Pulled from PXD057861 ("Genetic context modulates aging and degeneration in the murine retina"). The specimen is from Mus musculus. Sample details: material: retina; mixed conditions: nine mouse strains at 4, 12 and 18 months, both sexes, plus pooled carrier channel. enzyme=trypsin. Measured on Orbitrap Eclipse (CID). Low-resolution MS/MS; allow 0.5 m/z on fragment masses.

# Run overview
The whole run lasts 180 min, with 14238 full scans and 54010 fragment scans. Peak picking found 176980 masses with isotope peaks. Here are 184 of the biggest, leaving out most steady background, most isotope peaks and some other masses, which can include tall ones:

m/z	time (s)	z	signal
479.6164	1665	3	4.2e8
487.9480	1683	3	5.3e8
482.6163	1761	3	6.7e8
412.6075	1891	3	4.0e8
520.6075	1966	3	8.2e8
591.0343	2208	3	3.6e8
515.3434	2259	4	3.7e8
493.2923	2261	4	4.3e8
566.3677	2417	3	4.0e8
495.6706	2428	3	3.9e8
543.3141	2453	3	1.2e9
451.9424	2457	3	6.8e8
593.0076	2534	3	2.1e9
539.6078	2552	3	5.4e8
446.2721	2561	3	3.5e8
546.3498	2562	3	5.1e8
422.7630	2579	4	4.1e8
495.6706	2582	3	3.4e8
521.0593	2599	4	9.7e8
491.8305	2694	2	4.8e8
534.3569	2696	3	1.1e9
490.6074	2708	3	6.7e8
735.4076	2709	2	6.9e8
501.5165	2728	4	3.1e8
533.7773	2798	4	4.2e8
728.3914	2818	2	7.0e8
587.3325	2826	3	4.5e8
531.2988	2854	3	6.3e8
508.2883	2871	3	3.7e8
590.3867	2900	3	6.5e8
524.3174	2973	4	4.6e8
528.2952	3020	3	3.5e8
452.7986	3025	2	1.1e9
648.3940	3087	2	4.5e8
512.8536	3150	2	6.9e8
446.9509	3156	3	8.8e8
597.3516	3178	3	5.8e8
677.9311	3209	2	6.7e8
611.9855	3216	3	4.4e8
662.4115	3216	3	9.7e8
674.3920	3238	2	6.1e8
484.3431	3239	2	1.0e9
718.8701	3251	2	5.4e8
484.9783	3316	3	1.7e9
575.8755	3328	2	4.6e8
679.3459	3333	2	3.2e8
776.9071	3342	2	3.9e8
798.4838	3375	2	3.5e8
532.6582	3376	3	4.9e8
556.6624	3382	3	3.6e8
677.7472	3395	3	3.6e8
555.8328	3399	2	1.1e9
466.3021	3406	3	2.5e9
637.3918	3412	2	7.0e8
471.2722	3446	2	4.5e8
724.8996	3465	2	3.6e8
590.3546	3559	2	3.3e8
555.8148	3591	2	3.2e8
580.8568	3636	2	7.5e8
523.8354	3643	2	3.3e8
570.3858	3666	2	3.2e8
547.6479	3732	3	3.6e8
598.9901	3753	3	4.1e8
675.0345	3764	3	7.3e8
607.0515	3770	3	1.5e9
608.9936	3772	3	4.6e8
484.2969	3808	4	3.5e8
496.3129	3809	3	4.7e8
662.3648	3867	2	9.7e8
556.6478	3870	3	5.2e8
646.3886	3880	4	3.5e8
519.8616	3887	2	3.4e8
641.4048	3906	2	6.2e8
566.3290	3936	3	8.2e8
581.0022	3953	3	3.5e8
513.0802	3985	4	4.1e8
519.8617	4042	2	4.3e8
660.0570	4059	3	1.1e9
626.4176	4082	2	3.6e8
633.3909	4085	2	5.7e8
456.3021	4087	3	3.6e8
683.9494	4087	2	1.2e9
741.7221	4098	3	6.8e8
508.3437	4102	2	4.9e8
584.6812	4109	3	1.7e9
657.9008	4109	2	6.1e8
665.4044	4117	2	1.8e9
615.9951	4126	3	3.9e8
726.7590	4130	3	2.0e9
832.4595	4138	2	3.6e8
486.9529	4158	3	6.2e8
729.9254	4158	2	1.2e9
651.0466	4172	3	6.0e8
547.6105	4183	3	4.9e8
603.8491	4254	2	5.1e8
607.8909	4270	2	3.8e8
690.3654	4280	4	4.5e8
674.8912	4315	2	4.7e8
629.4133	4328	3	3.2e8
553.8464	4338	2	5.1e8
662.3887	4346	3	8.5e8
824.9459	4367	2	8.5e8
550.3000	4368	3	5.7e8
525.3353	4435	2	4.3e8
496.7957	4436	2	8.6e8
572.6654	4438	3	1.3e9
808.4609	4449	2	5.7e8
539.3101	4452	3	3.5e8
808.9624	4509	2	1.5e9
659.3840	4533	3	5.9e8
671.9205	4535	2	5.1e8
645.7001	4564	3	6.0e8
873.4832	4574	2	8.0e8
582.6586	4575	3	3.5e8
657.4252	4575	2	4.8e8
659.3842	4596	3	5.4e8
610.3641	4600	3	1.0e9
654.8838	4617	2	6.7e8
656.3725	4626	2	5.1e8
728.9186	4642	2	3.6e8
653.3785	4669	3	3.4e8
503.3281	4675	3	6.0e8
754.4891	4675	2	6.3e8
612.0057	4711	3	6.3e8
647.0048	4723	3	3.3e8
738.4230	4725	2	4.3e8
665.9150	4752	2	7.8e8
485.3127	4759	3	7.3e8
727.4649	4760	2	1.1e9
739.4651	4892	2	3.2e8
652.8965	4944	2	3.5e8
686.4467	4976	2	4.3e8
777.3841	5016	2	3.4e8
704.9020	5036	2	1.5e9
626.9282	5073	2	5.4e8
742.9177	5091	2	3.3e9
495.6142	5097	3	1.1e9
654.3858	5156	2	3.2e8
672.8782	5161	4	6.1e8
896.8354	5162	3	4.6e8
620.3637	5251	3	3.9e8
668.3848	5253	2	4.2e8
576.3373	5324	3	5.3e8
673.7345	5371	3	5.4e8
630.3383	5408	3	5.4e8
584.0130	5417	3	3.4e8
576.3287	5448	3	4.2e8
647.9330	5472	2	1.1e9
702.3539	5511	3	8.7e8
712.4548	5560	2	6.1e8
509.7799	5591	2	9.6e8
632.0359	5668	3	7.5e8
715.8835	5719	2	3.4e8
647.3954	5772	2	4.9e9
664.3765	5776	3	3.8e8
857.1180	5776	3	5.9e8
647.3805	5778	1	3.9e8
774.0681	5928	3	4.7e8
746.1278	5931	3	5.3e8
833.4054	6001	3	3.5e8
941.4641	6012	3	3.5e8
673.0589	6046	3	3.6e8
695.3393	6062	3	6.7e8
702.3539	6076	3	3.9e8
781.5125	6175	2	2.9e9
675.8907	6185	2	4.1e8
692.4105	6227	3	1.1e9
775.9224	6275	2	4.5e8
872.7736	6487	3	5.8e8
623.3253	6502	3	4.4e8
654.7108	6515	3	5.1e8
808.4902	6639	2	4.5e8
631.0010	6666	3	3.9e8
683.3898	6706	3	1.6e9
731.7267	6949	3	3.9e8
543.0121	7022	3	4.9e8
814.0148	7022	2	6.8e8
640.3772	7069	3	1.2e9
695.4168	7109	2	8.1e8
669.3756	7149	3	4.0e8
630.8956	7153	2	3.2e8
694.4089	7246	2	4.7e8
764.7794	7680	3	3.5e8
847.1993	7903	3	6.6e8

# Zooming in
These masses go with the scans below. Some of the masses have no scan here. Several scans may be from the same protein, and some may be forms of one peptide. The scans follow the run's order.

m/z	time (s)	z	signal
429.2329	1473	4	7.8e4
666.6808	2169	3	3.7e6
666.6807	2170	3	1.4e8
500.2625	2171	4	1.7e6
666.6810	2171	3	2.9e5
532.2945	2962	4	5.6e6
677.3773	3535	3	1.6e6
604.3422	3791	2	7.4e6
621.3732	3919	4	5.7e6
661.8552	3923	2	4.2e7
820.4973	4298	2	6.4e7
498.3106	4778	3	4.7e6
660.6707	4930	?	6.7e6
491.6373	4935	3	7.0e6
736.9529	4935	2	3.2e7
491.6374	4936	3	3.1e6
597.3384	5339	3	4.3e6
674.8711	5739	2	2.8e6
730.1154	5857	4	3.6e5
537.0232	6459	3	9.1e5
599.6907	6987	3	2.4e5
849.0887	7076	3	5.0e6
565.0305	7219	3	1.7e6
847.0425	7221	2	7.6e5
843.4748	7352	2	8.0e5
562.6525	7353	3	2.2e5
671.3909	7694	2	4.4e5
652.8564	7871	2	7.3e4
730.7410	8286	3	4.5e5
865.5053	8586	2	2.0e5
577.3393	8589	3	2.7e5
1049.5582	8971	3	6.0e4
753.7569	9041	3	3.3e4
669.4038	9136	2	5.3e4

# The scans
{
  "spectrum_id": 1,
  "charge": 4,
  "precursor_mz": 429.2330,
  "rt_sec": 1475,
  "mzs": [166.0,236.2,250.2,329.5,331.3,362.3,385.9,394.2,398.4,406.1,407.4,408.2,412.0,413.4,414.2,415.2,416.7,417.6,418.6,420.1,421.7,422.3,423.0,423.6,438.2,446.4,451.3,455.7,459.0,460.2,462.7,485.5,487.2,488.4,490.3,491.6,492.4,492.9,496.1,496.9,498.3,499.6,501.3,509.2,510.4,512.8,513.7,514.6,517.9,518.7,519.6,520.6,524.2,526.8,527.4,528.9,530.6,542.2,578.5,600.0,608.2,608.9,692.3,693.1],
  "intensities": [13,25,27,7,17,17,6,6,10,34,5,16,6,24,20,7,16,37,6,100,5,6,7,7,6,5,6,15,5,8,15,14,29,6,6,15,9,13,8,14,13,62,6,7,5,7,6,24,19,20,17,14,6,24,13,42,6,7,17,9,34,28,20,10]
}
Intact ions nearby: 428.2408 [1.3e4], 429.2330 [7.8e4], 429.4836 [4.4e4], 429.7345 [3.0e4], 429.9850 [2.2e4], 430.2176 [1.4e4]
Peaks accounted for:
| m/z | ion |
|---|---|
| 331.3 | y2+ +RR |
| 446.4 | y3+ +D |
| 398.4 | y6++ +HVI |
| 526.8 | y8++ +QE |
| 608.2 | y9++ +Y |
| 406.1 | y9+++ |
| 362.3 | b1+ +[+304.2071]-G |
| 499.6 | b2+ +H |
| 250.2 | b2++ |
| 460.2 | b5++ +YQE |
| 528.9 | b6++ +H |
| 578.5 | b7++ +V |
| 692.3 | b9++ +ID |
Best hit: [+304.2071]-GHYQEHVIDRR [0.99]
Source protein: Scaffold attachment factor B2 (Safb2, Q80YR5)

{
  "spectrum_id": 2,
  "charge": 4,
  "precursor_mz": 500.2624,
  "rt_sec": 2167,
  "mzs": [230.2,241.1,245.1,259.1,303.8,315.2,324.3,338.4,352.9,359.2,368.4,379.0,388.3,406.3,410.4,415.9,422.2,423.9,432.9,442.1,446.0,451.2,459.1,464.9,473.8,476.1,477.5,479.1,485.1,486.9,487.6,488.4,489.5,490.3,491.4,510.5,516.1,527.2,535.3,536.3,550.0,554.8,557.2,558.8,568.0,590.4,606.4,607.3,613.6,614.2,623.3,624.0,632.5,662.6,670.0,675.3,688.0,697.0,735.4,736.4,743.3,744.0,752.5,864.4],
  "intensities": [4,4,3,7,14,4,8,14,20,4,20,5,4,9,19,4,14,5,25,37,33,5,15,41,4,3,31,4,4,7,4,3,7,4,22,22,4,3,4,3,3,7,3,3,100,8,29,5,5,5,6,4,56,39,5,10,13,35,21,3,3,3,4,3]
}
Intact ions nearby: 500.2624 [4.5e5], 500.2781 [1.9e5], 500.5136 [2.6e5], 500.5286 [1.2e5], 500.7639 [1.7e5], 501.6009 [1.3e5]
Peaks accounted for:
| m/z | ion |
|---|---|
| 352.9 | y3++ +PK[+304.2071]R |
| 410.4 | y4++ +D |
| 446.0 | y5++ +A |
| 510.5 | y6++ +E |
| 568.0 | y7++ +D |
| 632.5 | y8++ +E |
| 422.2 | y8+++ |
| 697.0 | y9++ +E |
| 406.3 | b1+ +[+304.2071]-T |
| 477.5 | b2+ +A |
| 606.4 | b3+ +E |
| 735.4 | b4+ +E |
| 368.4 | b4++ |
| 864.4 | b5+ +E |
| 432.9 | b5++ |
| 590.4 | b8++ or y2-NH3+ |
| 736.4 | b4+ isotope |
Best hit: [+304.2071]-TAEEEDEADPK[+304.2071]R [0.99]
Source protein: Ptms protein (Ptms, Q66JR8)

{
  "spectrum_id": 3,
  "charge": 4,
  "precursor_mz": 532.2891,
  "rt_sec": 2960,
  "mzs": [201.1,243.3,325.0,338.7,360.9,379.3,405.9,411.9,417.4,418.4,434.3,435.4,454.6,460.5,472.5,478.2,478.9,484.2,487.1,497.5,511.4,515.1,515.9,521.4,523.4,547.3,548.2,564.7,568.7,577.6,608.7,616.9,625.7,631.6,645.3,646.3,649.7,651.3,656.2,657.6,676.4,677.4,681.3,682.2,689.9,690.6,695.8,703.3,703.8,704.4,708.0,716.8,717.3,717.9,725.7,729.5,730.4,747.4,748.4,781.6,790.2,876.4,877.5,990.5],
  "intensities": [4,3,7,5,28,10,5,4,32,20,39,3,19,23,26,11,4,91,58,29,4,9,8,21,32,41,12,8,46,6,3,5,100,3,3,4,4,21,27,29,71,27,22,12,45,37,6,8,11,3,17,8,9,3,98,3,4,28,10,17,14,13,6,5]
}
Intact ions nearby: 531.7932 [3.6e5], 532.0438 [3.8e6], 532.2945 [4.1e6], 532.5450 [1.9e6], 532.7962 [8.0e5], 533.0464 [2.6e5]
Peaks accounted for:
| m/z | ion |
|---|---|
| 360.9 | y3++ +IK[+304.2071]R |
| 625.7 | y7++ |
| 690.6 | y8++ +E |
| 725.7 | y9++ +A |
| 434.3 | b1+ +[+304.2071]-E |
| 547.3 | b2+ +L |
| 676.4 | b3+ +E |
| 747.4 | b4+ +A |
| 876.4 | b5+ +E |
| 646.3 | b8++ +N[+0.9840]YH |
| 703.8 | b9++ +D |
| 616.9 | y7-H2O++ |
| 781.6 | y10-H2O++ |
| 729.5 | b4-H2O+ |
| 487.1 | y5++ or b6-H2O++ |
| 568.7 | y6++ or b7-H2O++ |
| 435.4 | b1+ isotope |
| 548.2 | b2+ isotope |
| 677.4 | b3+ isotope |
| 748.4 | b4+ isotope |
| 877.5 | b5+ isotope |
Best hit: [+304.2071]-ELEAEN[+0.9840]YHDIK[+304.2071]R [0.60]
Source protein: Spectrin beta chain, non-erythrocytic 1 (Sptbn1, Q62261), if the peptide is right

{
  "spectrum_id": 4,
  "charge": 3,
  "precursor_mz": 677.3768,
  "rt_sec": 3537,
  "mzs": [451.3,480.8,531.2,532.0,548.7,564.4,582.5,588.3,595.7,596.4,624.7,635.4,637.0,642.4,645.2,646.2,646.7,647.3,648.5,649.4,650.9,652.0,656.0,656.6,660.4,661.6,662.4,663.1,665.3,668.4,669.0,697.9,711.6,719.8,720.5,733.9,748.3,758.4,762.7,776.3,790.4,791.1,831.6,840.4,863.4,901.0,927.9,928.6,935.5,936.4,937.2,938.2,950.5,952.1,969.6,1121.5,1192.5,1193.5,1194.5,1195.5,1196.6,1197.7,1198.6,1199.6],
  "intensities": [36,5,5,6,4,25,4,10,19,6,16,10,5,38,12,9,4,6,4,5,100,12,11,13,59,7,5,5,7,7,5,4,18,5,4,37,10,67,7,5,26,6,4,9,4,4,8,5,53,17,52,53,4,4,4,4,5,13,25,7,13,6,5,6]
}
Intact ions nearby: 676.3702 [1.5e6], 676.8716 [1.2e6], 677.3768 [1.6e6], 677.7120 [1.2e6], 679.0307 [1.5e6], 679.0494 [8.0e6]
Peaks accounted for:
| m/z | ion |
|---|---|
| 451.3 | y1+ +K[+304.2071] |
| 564.4 | y2+ +I |
| 711.6 | y3+ +F |
| 840.4 | y4+ +E |
| 969.6 | y5+ +E |
| 635.4 | y9++ |
| 480.8 | b7++ |
| 595.7 | b9++ +TE |
| 660.4 | b10++ +E |
| 733.9 | b11++ +F |
| 790.4 | b12++ or a5+ |
Best hit: [+304.2071]-RDNAGAATEEFIK[+304.2071] [0.99]
Source protein: Fructose-bisphosphate aldolase C (Aldoc, P05063)

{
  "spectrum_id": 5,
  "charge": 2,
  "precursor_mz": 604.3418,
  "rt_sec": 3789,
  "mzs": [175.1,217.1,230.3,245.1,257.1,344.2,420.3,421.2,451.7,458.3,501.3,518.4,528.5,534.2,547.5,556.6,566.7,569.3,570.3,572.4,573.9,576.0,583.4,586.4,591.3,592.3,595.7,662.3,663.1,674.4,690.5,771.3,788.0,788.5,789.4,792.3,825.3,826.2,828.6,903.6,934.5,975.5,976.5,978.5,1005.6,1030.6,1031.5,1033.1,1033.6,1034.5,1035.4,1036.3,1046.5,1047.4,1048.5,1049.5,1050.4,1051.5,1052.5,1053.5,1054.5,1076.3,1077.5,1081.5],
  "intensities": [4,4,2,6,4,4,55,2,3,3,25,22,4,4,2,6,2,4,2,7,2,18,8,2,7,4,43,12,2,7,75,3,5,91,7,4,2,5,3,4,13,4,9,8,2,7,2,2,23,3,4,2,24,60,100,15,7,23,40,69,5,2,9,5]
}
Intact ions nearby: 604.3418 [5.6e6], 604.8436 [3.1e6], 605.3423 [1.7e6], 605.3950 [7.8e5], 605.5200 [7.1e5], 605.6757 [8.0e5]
Peaks accounted for:
| m/z | ion |
|---|---|
| 175.1 | y1+ +R |
| 518.4 | y4+ +PFV |
| 674.4 | y6+ +GV |
| 788.5 | y7+ +N |
| 420.3 | b1+ +[+304.2071]-D |
| 534.2 | b2+ +N |
| 591.3 | b3+ +G |
| 690.5 | b4+ +V |
| 934.5 | b6+ +PF |
| 1033.6 | b7+ +V |
| 257.1 | y2-NH3+ |
| 501.3 | y4-NH3+ |
| 662.3 | a4+ |
| 1005.6 | a7+ |
| 595.7 | precursor-H2O++ |
| 789.4 | y7+ isotope |
| 1034.5 | b7+ isotope |
Best hit: [+304.2071]-DNGVPFVR [0.99]
Source protein: Fructose-bisphosphate aldolase C (Aldoc, P05063)

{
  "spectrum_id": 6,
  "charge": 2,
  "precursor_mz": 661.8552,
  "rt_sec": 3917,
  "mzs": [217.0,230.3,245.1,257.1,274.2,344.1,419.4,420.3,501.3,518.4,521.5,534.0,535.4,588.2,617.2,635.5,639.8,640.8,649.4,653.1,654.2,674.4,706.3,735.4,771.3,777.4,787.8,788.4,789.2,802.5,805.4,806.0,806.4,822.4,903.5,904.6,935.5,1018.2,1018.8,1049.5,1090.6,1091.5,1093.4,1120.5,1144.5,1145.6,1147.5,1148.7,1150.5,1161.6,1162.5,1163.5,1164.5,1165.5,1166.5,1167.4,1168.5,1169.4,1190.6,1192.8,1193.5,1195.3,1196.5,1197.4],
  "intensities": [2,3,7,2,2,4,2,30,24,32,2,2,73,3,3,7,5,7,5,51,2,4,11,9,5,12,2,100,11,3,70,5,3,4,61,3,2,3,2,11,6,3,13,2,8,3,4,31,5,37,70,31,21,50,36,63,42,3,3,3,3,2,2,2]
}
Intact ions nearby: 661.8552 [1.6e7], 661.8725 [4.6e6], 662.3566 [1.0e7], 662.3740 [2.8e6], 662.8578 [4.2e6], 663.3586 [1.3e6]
Compared with scan 5, this peptide measures about 115.03 Da heavier. Shared peaks include scan 5's b1+, y4+, y6+ and y7+. Shifted by that mass: that scan's b2+ to 649.4 (b3+ here), b3+ to 706.3 (b4+ here), b4+ to 805.4 (b5+ here), b6+ to 1049.5 (b7+ here), b7+ to 1148.7 (b8+ here).
Peaks accounted for:
| m/z | ion |
|---|---|
| 274.2 | y2+ +VR |
| 518.4 | y4+ +PF |
| 674.4 | y6+ +GV |
| 788.4 | y7+ +N |
| 903.5 | y8+ +D |
| 420.3 | b1+ +[+304.2071]-D |
| 535.4 | b2+ +D |
| 649.4 | b3+ +N |
| 706.3 | b4+ +G |
| 805.4 | b5+ +V |
| 1049.5 | b7+ +PF |
| 1148.7 | b8+ +V |
| 501.3 | y4-NH3+ |
| 777.4 | a5+ |
| 653.1 | precursor-H2O++ |
| 904.6 | y8+ isotope |
Best hit: [+304.2071]-DDNGVPFVR [0.99]
Source protein: Fructose-bisphosphate aldolase C (Aldoc, P05063)

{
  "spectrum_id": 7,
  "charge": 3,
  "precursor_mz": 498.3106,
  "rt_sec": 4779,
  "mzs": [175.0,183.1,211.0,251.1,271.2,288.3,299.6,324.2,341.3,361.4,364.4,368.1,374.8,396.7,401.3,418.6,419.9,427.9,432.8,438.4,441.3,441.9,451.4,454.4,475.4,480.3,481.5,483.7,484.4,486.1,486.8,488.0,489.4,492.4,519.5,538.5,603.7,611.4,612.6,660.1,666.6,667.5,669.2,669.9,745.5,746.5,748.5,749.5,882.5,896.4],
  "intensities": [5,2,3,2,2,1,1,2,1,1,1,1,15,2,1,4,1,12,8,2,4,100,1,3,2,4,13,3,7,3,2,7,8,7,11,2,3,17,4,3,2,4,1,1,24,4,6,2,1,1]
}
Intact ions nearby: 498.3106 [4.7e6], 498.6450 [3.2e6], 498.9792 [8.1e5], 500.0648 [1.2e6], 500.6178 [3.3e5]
Peaks accounted for:
| m/z | ion |
|---|---|
| 611.4 | y5+ |
| 748.5 | y6+ +H |
| 374.8 | y6++ |
| 488.0 | y8++ +PE |
| 519.5 | b2+ +[+304.2071]-LT |
| 745.5 | b4+ +PE |
| 441.9 | b5++ +H |
| 603.7 | b8++ +LPL |
| 660.1 | b9++ +L |
| 271.2 | y2-NH3+ |
| 480.3 | y4-H2O+ |
| 432.8 | b5-H2O++ |
| 489.4 | b6-H2O++ |
| 492.4 | precursor-H2O+++ |
| 612.6 | y5+ isotope |
| 746.5 | b4+ isotope |
| 749.5 | y6+ isotope |
Best hit: [+304.2071]-LTPEHLPLLR [0.99]
Source protein: m7GpppX diphosphatase (Dcps, Q9DAR7)

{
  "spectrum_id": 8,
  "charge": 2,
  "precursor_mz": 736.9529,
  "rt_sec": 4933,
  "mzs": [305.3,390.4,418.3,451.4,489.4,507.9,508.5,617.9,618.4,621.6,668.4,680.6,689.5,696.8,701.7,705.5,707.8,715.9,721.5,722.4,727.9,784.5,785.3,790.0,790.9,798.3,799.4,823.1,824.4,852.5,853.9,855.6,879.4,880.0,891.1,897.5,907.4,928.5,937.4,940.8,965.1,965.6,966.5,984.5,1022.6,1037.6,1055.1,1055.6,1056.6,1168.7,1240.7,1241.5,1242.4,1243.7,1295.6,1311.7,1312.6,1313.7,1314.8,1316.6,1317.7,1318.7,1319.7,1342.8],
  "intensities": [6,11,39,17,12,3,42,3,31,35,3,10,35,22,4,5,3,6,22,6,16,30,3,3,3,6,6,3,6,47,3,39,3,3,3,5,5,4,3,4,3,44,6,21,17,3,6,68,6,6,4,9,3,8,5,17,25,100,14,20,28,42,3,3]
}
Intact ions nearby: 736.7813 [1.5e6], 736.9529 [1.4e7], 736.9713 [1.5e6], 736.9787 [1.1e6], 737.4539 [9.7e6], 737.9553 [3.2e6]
Peaks accounted for:
| m/z | ion |
|---|---|
| 451.4 | y1+ +K[+304.2071] |
| 508.5 | y2+ +G |
| 621.6 | y3+ +L |
| 784.5 | y4+ +Y |
| 855.6 | y5+ +A |
| 984.5 | y6+ +E |
| 1055.6 | y7+ +A |
| 418.3 | b1+ +[+304.2071]-I |
| 489.4 | b2+ +A |
| 618.4 | b3+ +E |
| 689.5 | b4+ +A |
| 852.5 | b5+ +Y |
| 965.6 | b6+ +L |
| 1022.6 | b7+ +G |
| 1037.6 | y7-H2O+ |
| 390.4 | a1+ |
| 727.9 | precursor-H2O++ |
| 785.3 | y4+ isotope |
| 1056.6 | y7+ isotope |
Best hit: [+304.2071]-IAEAYLGK[+304.2071] [0.99]
Source protein: Heat shock cognate 71 kDa protein (Hspa8, P63017)

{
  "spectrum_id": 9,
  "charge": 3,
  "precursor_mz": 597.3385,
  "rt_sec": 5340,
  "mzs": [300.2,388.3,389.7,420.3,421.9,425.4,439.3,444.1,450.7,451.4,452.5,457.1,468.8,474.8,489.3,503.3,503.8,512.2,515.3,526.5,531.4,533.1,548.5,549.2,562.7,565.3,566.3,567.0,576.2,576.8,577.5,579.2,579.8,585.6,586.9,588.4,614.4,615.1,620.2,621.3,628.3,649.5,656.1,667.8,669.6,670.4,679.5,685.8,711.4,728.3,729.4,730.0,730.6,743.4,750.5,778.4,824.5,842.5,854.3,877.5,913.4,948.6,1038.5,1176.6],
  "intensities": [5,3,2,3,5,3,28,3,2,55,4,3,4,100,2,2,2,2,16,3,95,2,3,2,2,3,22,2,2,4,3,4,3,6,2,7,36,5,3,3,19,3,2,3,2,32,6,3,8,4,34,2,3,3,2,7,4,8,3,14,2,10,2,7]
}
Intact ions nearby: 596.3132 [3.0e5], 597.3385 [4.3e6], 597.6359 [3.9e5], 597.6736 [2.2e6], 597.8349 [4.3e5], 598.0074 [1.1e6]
Peaks accounted for:
| m/z | ion |
|---|---|
| 451.4 | y1+ +K[+304.2071] |
| 614.4 | y2+ +Y |
| 729.4 | y3+ +D |
| 842.5 | y4+ +L |
| 913.4 | y5+ +A |
| 489.3 | b2+ +[+304.2071]-AI |
| 649.5 | b3+ +C[+57.0215] |
| 778.4 | b4+ +E |
| 877.5 | b5+ +V |
| 439.3 | b5++ |
| 948.6 | b6+ +A |
| 474.8 | b6++ |
| 531.4 | b7++ +L |
| 1176.6 | b8+ +D |
| 670.4 | b9++ +Y |
| 711.4 | y3-H2O+ |
| 824.5 | y4-H2O+ |
| 452.5 | y1+ isotope |
Best hit: [+304.2071]-AIC[+57.0215]EVALDYK[+304.2071] [0.99]
Source protein: Spectrin beta chain, non-erythrocytic 1 (Sptbn1, Q62261)

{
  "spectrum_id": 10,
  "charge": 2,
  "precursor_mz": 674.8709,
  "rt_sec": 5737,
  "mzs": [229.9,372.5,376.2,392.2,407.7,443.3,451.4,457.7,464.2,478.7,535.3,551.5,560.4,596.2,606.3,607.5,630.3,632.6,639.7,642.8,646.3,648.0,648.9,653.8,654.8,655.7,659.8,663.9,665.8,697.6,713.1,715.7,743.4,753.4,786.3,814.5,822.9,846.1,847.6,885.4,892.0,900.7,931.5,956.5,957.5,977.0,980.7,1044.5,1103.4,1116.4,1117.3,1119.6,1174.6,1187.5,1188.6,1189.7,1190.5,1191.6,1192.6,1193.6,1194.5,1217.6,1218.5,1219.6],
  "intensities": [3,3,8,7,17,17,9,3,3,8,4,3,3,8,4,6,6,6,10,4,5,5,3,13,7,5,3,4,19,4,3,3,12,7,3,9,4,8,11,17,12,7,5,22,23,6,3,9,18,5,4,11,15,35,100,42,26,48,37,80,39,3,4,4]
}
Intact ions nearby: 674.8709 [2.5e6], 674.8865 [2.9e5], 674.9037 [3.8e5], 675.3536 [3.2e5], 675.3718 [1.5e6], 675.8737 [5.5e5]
Peaks accounted for:
| m/z | ion |
|---|---|
| 464.2 | y4+ |
| 535.3 | y5+ +A |
| 606.3 | y6+ +A |
| 753.4 | y7+ +F |
| 957.5 | y9+ +GF |
| 392.2 | b1+ +[+304.2071]-S |
| 596.2 | b3+ +GF |
| 743.4 | b4+ +F |
| 814.5 | b5+ +A |
| 885.4 | b6+ +A |
| 956.5 | b7+ +A |
| 1103.4 | b8+ +F |
| 1174.6 | b9+ +A |
| 376.2 | y3-NH3+ |
| 665.8 | precursor-H2O++ |
Best hit: [+304.2071]-SGFFAAAFAR [0.99]
Source protein: Tubulin-specific chaperone C (Tbcc, Q8VCN9)

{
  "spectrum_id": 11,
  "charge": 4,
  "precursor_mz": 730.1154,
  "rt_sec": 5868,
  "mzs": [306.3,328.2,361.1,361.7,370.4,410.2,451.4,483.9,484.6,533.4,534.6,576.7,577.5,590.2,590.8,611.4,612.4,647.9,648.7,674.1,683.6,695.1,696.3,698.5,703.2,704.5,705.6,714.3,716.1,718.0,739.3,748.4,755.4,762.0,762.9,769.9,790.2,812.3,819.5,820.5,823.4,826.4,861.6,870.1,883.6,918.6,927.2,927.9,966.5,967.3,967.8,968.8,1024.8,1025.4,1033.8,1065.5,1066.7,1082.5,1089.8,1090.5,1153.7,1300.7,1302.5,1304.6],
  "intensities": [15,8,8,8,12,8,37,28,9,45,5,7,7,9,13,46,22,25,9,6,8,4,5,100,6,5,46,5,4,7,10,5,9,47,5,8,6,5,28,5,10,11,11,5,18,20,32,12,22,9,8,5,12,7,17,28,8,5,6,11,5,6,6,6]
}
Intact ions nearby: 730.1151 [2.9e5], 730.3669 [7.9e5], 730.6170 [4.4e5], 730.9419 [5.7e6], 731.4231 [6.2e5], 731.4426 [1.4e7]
Peaks accounted for:
| m/z | ion |
|---|---|
| 451.4 | y1+ +K[+304.2071] |
| 611.4 | y2+ +C[+57.0215] |
| 306.3 | y2++ |
| 370.4 | y3++ +Q |
| 1082.5 | y6+ +DDL |
| 647.9 | y8++ +DP |
| 705.6 | y9++ +D |
| 762.0 | y10++ +L |
| 826.4 | y11++ +E |
| 883.6 | y12++ +N |
| 927.2 | y13++ +S |
| 748.4 | b4+ |
| 819.5 | b5+ +A |
| 966.5 | b6+ +F |
| 533.4 | b7++ +V |
| 698.5 | b10++ +SNE |
| 755.4 | b11++ +L |
| 870.1 | b13++ +DD |
| 918.6 | b14++ +P |
| 1033.8 | b16++ +DD |
| 1090.5 | b17++ +L |
| 1024.8 | b16-H2O++ |
| 1065.5 | b7+ or y6-NH3+ |
| 612.4 | y2+ isotope |
| 820.5 | b5+ isotope |
| 967.3 | b6+ isotope |
Best hit: [+304.2071]-VQTDAFVSNELDDPDDLQC[+57.0215]K[+304.2071] [0.99]
Source protein: Translation initiation factor eIF2B subunit delta (Eif2b4, Q61749)

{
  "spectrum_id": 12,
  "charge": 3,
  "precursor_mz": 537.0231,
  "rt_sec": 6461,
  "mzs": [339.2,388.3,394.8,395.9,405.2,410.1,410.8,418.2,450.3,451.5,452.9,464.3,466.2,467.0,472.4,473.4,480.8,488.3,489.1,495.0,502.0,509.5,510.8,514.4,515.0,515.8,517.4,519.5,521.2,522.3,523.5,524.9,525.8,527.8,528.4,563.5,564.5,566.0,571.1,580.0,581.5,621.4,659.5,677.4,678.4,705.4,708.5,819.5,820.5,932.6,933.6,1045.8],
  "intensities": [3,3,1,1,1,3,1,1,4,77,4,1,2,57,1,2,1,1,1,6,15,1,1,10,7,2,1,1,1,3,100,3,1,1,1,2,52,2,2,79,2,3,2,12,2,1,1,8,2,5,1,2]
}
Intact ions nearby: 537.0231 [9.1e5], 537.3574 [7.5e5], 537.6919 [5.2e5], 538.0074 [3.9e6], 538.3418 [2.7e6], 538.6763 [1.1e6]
Peaks accounted for:
| m/z | ion |
|---|---|
| 451.5 | y1+ +K[+304.2071] |
| 564.5 | y2+ +L |
| 677.4 | y3+ +L |
| 339.2 | y3++ |
| 452.9 | y5++ +NI |
| 502.0 | y6++ +V |
| 819.5 | b5+ |
| 932.6 | b6+ +I |
| 467.0 | b6++ |
| 523.5 | b7++ +L |
| 580.0 | b8++ +L |
| 514.4 | b7-H2O++ |
| 571.1 | b8-H2O++ |
| 678.4 | y3+ isotope |
| 820.5 | b5+ isotope |
| 933.6 | b6+ isotope |
Best hit: [+304.2071]-LTSVNILLK[+304.2071] [0.99]
Source protein: Spectrin beta chain, non-erythrocytic 1 (Sptbn1, Q62261)

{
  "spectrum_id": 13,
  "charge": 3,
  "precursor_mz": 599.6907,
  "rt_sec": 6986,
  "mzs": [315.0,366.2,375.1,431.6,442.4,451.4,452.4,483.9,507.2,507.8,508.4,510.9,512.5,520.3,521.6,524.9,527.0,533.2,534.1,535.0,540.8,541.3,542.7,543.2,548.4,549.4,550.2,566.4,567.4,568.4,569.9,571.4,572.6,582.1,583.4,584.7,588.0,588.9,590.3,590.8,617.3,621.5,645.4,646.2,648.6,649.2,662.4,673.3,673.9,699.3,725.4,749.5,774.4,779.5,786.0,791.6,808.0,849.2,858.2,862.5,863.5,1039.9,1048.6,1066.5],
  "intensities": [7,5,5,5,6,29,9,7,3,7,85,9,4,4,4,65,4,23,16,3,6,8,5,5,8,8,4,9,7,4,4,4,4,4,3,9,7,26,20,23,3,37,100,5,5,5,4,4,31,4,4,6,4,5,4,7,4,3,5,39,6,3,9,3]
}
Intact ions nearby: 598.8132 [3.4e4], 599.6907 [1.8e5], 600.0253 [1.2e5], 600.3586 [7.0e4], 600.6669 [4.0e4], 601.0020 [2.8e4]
Peaks accounted for:
| m/z | ion |
|---|---|
| 451.4 | y1+ +K[+304.2071] |
| 508.4 | y2+ +G |
| 621.5 | y3+ +I |
| 791.6 | b4+ |
| 862.5 | b5+ +A |
| 1048.6 | b6+ +W |
| 524.9 | b6++ |
| 588.9 | b7++ +Q |
| 645.4 | b8++ +I |
| 673.9 | b9++ or y9++ |
| 863.5 | b5+ isotope |
Best hit: [+304.2071]-FPLEAWQIGK[+304.2071] [0.99]
Source protein: D-dopachrome decarboxylase (Ddt, O35215)

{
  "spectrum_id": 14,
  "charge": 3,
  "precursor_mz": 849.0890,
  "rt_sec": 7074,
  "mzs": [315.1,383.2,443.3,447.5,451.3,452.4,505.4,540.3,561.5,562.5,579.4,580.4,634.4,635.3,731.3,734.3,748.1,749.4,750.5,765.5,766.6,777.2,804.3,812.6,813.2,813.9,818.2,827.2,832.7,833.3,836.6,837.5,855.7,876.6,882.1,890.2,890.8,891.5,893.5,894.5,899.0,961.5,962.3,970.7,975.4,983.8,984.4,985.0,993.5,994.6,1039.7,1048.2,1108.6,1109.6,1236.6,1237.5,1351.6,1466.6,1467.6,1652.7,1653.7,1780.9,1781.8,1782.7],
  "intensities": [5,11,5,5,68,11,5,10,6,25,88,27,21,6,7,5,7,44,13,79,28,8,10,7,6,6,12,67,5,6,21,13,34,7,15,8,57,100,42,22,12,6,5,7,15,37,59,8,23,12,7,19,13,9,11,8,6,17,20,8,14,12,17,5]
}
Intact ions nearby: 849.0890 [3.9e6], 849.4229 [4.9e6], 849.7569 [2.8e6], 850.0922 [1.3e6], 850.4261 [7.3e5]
Peaks accounted for: nothing assigned
Best hit: not identified

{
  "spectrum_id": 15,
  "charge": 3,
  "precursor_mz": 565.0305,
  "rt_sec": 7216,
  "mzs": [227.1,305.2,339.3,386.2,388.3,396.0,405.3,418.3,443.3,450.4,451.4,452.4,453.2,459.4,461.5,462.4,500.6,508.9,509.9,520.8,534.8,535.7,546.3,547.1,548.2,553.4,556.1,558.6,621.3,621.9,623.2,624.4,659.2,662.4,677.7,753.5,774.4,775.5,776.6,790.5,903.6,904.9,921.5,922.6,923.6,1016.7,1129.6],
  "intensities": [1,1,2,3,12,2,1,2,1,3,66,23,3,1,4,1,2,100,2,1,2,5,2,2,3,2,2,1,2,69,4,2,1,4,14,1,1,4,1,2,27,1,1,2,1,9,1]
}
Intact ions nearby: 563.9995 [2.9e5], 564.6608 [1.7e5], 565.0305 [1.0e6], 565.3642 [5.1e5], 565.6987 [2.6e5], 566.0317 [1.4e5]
Peaks accounted for:
| m/z | ion |
|---|---|
| 451.4 | y1+ +K[+304.2071] |
| 677.7 | y3+ +LI |
| 339.3 | y3++ |
| 396.0 | y4++ +I |
| 662.4 | b3+ +[+304.2071]-LED |
| 775.5 | b4+ +L |
| 388.3 | b4++ |
| 903.6 | b5+ +Q |
| 1016.7 | b6+ +I |
| 508.9 | b6++ |
| 621.9 | b8++ +LI |
| 776.6 | b4+ isotope |
Best hit: [+304.2071]-LEDLQILIK[+304.2071] [0.99]
Source protein: Aconitate hydratase, mitochondrial (Aco2, Q99KI0)

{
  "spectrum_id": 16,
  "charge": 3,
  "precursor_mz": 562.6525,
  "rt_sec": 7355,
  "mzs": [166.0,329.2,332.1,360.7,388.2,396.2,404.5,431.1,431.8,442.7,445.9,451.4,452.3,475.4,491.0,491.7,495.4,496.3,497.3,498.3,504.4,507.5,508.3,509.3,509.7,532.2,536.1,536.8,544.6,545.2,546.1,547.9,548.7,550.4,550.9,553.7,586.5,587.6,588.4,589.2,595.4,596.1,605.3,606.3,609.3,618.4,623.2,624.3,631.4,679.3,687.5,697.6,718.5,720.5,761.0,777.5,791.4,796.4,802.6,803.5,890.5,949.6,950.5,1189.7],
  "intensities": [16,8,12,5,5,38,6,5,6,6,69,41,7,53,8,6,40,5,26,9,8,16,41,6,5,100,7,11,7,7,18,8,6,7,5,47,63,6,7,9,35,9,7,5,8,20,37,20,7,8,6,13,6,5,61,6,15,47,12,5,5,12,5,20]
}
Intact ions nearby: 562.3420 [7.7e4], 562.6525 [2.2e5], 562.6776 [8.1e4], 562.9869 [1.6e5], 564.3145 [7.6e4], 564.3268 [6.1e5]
Peaks accounted for:
| m/z | ion |
|---|---|
| 166.0 | y1+ +F |
| 329.2 | y2+ +Y |
| 497.3 | y4+ +PA |
| 796.4 | y7+ +VTV |
| 720.5 | b4+ |
| 791.4 | b5+ +A |
| 396.2 | b5++ |
| 890.5 | b6+ +V |
| 445.9 | b6++ |
| 495.4 | b7++ +V |
| 546.1 | b8++ +T |
| 1189.7 | b9+ +V |
| 595.4 | b9++ |
| 761.0 | b12++ +PAY |
| 588.4 | b3-H2O+ |
| 536.8 | b8-H2O++ |
| 586.5 | b9-H2O++ |
| 498.3 | y4+ isotope |
Best hit: [+304.2071]-TVTNAVVTVPAYF [0.90]
Source protein: Heat shock cognate 71 kDa protein (Hspa8, P63017)

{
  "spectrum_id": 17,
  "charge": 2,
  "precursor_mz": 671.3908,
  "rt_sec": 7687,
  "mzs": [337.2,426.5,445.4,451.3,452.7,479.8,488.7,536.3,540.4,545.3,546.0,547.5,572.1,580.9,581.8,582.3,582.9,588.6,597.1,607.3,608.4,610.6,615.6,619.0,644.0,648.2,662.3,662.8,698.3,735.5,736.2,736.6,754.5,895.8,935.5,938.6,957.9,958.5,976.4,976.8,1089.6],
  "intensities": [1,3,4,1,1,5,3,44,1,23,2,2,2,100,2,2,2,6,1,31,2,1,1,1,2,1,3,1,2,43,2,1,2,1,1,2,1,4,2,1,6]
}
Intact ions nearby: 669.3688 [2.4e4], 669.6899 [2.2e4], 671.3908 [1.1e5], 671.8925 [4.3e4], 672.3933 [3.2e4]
Peaks accounted for:
| m/z | ion |
|---|---|
| 607.3 | y6+ |
| 754.5 | y7+ +F |
| 588.6 | b3+ +[+304.2071]-VIA |
| 735.5 | b4+ +F |
| 1089.6 | b8+ |
| 958.5 | b7-H2O+ |
| 662.3 | precursor-H2O++ |
| 608.4 | y6+ isotope |
Best hit: [+304.2071]-VIAFPGSLAY [0.99]
Source protein: L-fucose kinase (Fcsk, Q7TMC8)

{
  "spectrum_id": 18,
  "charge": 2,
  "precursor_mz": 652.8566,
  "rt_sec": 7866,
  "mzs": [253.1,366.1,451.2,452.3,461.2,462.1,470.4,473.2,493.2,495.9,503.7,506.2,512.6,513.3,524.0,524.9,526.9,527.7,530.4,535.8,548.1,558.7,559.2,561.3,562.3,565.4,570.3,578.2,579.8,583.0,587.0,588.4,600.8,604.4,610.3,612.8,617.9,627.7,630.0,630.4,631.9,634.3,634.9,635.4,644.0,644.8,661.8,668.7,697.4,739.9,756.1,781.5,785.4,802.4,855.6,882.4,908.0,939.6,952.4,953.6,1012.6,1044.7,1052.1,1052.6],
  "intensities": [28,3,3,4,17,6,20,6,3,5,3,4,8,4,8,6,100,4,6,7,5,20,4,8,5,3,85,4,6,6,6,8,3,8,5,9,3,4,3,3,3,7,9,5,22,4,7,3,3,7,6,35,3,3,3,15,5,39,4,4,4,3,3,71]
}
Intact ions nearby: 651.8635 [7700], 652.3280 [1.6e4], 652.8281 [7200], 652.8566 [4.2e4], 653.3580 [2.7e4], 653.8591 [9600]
Peaks accounted for:
| m/z | ion |
|---|---|
| 253.1 | y2+ +SF |
| 366.1 | y3+ +I |
| 634.3 | b3+ +[+304.2071]-SEL |
| 781.5 | b4+ +F |
| 882.4 | b5+ +T |
| 939.6 | b6+ +G |
| 1052.6 | b7+ +I |
| 506.2 | y5-H2O+ |
| 644.0 | precursor-H2O++ |
Best hit: [+304.2071]-SELFTGISF [0.98]
Source protein: GDP-fucose protein O-fucosyltransferase 1 (Pofut1, Q91ZW2)

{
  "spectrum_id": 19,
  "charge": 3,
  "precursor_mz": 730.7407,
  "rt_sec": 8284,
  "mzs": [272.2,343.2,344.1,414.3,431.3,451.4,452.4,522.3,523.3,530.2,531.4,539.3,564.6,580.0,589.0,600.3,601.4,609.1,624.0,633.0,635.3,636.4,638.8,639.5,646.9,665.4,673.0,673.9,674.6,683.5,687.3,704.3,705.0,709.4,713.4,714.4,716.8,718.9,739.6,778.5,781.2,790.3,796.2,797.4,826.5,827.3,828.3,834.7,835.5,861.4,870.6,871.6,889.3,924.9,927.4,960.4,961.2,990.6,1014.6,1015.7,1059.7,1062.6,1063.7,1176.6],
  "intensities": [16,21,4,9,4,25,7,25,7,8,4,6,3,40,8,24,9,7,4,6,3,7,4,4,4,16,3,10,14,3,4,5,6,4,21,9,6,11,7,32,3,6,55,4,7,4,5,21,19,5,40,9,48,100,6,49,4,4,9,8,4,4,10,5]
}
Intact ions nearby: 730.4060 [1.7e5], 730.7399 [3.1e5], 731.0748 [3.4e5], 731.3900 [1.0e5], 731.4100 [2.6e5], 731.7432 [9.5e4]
Peaks accounted for:
| m/z | ion |
|---|---|
| 272.2 | y2+ +PR |
| 343.2 | y3+ +A |
| 414.3 | y4+ +A |
| 600.3 | y5+ +W |
| 713.4 | y6+ +I |
| 826.5 | y7+ +L |
| 1014.6 | y9+ +ST |
| 665.4 | y12++ +ESV |
| 861.4 | b6+ |
| 990.6 | b7+ +E |
| 1176.6 | b9+ +SV |
| 589.0 | b9++ |
| 739.6 | b12++ +STL |
| 796.2 | b13++ +I |
| 889.3 | b14++ +W |
| 924.9 | b15++ +A |
| 960.4 | b16++ +A |
| 580.0 | b9-H2O++ |
| 673.9 | b11-H2O++ |
| 601.4 | y5+ isotope |
| 714.4 | y6+ isotope |
| 827.3 | y7+ isotope |
Best hit: [+304.2071]-LDSGLAESVSTLIWAAPR [0.90]
Source protein: IST1 homolog (Ist1, Q9CX00)

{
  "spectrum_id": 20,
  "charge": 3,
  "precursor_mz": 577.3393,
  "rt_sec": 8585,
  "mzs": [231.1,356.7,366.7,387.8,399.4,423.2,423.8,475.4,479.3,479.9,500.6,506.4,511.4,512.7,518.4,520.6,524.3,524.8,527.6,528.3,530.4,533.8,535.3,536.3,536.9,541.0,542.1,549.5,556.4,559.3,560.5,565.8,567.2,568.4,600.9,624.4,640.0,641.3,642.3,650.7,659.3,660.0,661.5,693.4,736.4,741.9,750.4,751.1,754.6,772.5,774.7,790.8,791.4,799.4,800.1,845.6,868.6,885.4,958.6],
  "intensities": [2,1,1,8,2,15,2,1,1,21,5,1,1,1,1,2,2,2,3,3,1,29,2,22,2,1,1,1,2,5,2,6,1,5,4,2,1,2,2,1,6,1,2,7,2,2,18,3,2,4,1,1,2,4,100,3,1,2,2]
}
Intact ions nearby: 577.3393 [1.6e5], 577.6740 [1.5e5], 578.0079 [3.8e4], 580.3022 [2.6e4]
Peaks accounted for:
| m/z | ion |
|---|---|
| 659.3 | y6+ |
| 772.5 | y7+ +L |
| 885.4 | y8+ +I |
| 661.5 | b4+ |
| 845.6 | b6+ +LA |
| 423.2 | b6++ |
| 958.6 | b7+ +I |
| 479.9 | b7++ |
| 536.3 | b8++ +L |
| 600.9 | b9++ +E |
| 693.4 | b11++ +NA |
| 750.4 | b12++ +N |
| 800.1 | b13++ +V |
| 399.4 | y4-NH3+ |
Best hit: [+304.2071]-TPSALAILENANVL [0.90]
Source protein: Fructose-bisphosphate aldolase C (Aldoc, P05063)

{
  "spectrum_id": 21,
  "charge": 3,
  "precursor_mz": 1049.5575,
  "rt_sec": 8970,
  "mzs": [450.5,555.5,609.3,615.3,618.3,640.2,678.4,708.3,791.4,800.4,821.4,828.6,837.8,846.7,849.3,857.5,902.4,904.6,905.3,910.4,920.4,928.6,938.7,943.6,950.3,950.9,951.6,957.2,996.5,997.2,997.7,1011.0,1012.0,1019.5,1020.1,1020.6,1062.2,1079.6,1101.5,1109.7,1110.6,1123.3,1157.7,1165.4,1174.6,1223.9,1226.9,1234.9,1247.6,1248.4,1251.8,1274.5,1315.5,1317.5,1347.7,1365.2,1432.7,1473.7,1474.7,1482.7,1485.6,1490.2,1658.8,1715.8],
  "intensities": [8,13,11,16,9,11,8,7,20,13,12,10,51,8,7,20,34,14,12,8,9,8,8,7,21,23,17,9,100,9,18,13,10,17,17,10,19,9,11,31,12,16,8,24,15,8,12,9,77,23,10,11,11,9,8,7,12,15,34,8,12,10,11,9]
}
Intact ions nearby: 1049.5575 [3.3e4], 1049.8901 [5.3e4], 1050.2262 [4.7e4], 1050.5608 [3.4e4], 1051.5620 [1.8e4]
Peaks accounted for:
| m/z | ion |
|---|---|
| 640.2 | y6+ |
| 800.4 | y7+ +C[+57.0215] |
| 450.5 | y8++ +V |
| 996.5 | y9+ +P |
| 1109.7 | y10+ +L |
| 555.5 | y10++ |
| 1432.7 | y13+ +PLL |
| 837.8 | y16++ +PSG |
| 950.9 | y18++ +PE |
| 1123.3 | y21++ +PTF |
| 902.4 | b5+ |
| 1247.6 | b8+ +PTF |
| 1473.7 | b10+ +PE |
| 1019.5 | b16++ |
| 1174.6 | b19++ +LPV |
| 828.6 | y16-H2O++ |
| 1110.6 | y10+ isotope |
| 1248.4 | b8+ isotope |
Best hit: [+304.2071]-DFSFTPTFPEPSGPLLLPVC[+57.0215]PLPTGR [0.90]
Source protein: Histone-lysine N-methyltransferase SETD1B (Setd1b, Q8CFT2)

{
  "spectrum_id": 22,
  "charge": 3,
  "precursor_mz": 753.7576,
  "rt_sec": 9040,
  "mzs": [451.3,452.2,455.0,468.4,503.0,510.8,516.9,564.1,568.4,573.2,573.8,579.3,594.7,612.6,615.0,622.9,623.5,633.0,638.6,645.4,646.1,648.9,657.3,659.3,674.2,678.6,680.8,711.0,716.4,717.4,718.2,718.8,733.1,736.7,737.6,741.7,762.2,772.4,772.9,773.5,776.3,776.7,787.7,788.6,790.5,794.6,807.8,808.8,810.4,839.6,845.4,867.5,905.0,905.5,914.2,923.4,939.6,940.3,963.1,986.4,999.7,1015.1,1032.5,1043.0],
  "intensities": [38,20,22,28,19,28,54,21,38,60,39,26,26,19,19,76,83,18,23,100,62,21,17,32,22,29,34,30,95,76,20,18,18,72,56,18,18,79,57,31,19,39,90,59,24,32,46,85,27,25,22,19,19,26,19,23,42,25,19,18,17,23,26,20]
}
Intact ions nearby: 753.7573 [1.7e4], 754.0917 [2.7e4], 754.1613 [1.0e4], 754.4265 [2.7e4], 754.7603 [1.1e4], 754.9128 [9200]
Peaks accounted for:
| m/z | ion |
|---|---|
| 645.4 | y5+ |
| 716.4 | y6+ +A |
| 787.7 | y7+ +A |
| 790.5 | b5+ |
| 1032.5 | b7+ +LE |
| 622.9 | b9++ +LV |
| 680.8 | b10++ +D |
| 772.9 | b12++ +LA |
| 1043.0 | b17++ |
| 788.6 | y7+ isotope |
Best hit: [+304.2071]-SGPEDLELVDLAAPFLIR [0.90]
Source protein: Protection of telomeres protein 1 (Pot1b, H7BX60)

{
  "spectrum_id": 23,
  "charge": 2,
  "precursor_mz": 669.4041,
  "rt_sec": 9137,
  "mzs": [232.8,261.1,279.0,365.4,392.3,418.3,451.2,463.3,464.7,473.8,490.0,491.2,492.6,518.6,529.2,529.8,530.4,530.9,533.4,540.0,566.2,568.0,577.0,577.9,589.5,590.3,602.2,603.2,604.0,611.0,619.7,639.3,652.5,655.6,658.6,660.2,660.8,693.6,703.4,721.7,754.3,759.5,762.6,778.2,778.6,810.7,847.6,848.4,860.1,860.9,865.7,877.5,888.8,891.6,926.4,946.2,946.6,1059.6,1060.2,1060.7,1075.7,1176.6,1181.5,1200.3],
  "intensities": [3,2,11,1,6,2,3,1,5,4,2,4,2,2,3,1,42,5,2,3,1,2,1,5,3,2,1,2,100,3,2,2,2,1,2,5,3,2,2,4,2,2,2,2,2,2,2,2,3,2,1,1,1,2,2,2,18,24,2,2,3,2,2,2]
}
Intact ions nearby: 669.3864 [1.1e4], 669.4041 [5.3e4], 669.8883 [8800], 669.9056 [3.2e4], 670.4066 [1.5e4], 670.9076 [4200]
Peaks accounted for:
| m/z | ion |
|---|---|
| 279.0 | y2+ +FL |
| 392.3 | y3+ +L |
| 491.2 | y4+ +V |
| 418.3 | b1+ +[+304.2071]-L |
| 946.6 | b6+ |
| 1059.6 | b7+ +L |
| 261.1 | y2-H2O+ |
| 660.2 | precursor-H2O++ |
Best hit: [+304.2071]-LLNDSVLFL [0.99]
Source protein: Tubulin-specific chaperone C (Tbcc, Q8VCN9)

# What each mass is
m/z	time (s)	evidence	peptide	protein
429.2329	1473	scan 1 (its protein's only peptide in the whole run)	[+304.2071]-GHYQEHVIDRR	Safb2 (rests on one peptide)
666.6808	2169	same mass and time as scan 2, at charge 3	[+304.2071]-TAEEEDEADPK[+304.2071]R	Ptms
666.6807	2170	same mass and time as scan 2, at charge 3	[+304.2071]-TAEEEDEADPK[+304.2071]R	Ptms
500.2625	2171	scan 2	[+304.2071]-TAEEEDEADPK[+304.2071]R	Ptms
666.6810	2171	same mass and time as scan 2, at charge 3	[+304.2071]-TAEEEDEADPK[+304.2071]R	Ptms
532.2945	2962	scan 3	[+304.2071]-ELEAEN[+0.9840]YHDIK[+304.2071]R (uncertain)	Sptbn1, if the peptide is right
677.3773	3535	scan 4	[+304.2071]-RDNAGAATEEFIK[+304.2071]	Aldoc
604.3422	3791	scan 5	[+304.2071]-DNGVPFVR	Aldoc
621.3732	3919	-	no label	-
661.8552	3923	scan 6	[+304.2071]-DDNGVPFVR	Aldoc
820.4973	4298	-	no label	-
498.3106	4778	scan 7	[+304.2071]-LTPEHLPLLR	Dcps
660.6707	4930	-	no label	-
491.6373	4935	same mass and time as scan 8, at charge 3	[+304.2071]-IAEAYLGK[+304.2071]	Hspa8
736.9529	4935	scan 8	[+304.2071]-IAEAYLGK[+304.2071]	Hspa8
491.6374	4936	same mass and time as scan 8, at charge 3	[+304.2071]-IAEAYLGK[+304.2071]	Hspa8
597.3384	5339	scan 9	[+304.2071]-AIC[+57.0215]EVALDYK[+304.2071]	Sptbn1
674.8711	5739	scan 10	[+304.2071]-SGFFAAAFAR	Tbcc
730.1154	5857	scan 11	[+304.2071]-VQTDAFVSNELDDPDDLQC[+57.0215]K[+304.2071]	Eif2b4
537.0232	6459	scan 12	[+304.2071]-LTSVNILLK[+304.2071]	Sptbn1
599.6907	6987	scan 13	[+304.2071]-FPLEAWQIGK[+304.2071]	Ddt
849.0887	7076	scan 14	no label	-
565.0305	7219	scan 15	[+304.2071]-LEDLQILIK[+304.2071]	Aco2
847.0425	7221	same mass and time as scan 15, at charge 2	[+304.2071]-LEDLQILIK[+304.2071]	Aco2
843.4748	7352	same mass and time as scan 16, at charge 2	[+304.2071]-TVTNAVVTVPAYF	Hspa8
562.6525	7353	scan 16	[+304.2071]-TVTNAVVTVPAYF	Hspa8
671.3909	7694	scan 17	[+304.2071]-VIAFPGSLAY	Fcsk
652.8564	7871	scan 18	[+304.2071]-SELFTGISF	Pofut1
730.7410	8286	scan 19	[+304.2071]-LDSGLAESVSTLIWAAPR	Ist1
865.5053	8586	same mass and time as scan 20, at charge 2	[+304.2071]-TPSALAILENANVL	Aldoc
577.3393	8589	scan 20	[+304.2071]-TPSALAILENANVL	Aldoc
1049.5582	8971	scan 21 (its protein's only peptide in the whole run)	[+304.2071]-DFSFTPTFPEPSGPLLLPVC[+57.0215]PLPTGR	Setd1b (rests on one peptide)
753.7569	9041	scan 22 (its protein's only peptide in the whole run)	[+304.2071]-SGPEDLELVDLAAPFLIR	Pot1b (rests on one peptide)
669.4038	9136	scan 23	[+304.2071]-LLNDSVLFL	Tbcc

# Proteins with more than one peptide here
- Scans 4, 5, 6 and 20: 4 peptides of Fructose-bisphosphate aldolase C (Aldoc, P05063). These scans cover residues 88-96, 158-171 and 318-330 of its 363 residues.
- Scans 8 and 16: 2 peptides of Heat shock cognate 71 kDa protein (Hspa8, P63017). These scans cover residues 130-150 of its 646 residues.
- Scans 9 and 12: 2 peptides of Spectrin beta chain, non-erythrocytic 1 (Sptbn1, Q62261). These scans cover residues 1412-1420 and 2259-2268 of its 2363 residues. Scan 3 may belong here too.
- Scans 10 and 23: 2 peptides of Tubulin-specific chaperone C (Tbcc, Q8VCN9). These scans cover residues 56-65 and 96-104 of its 341 residues.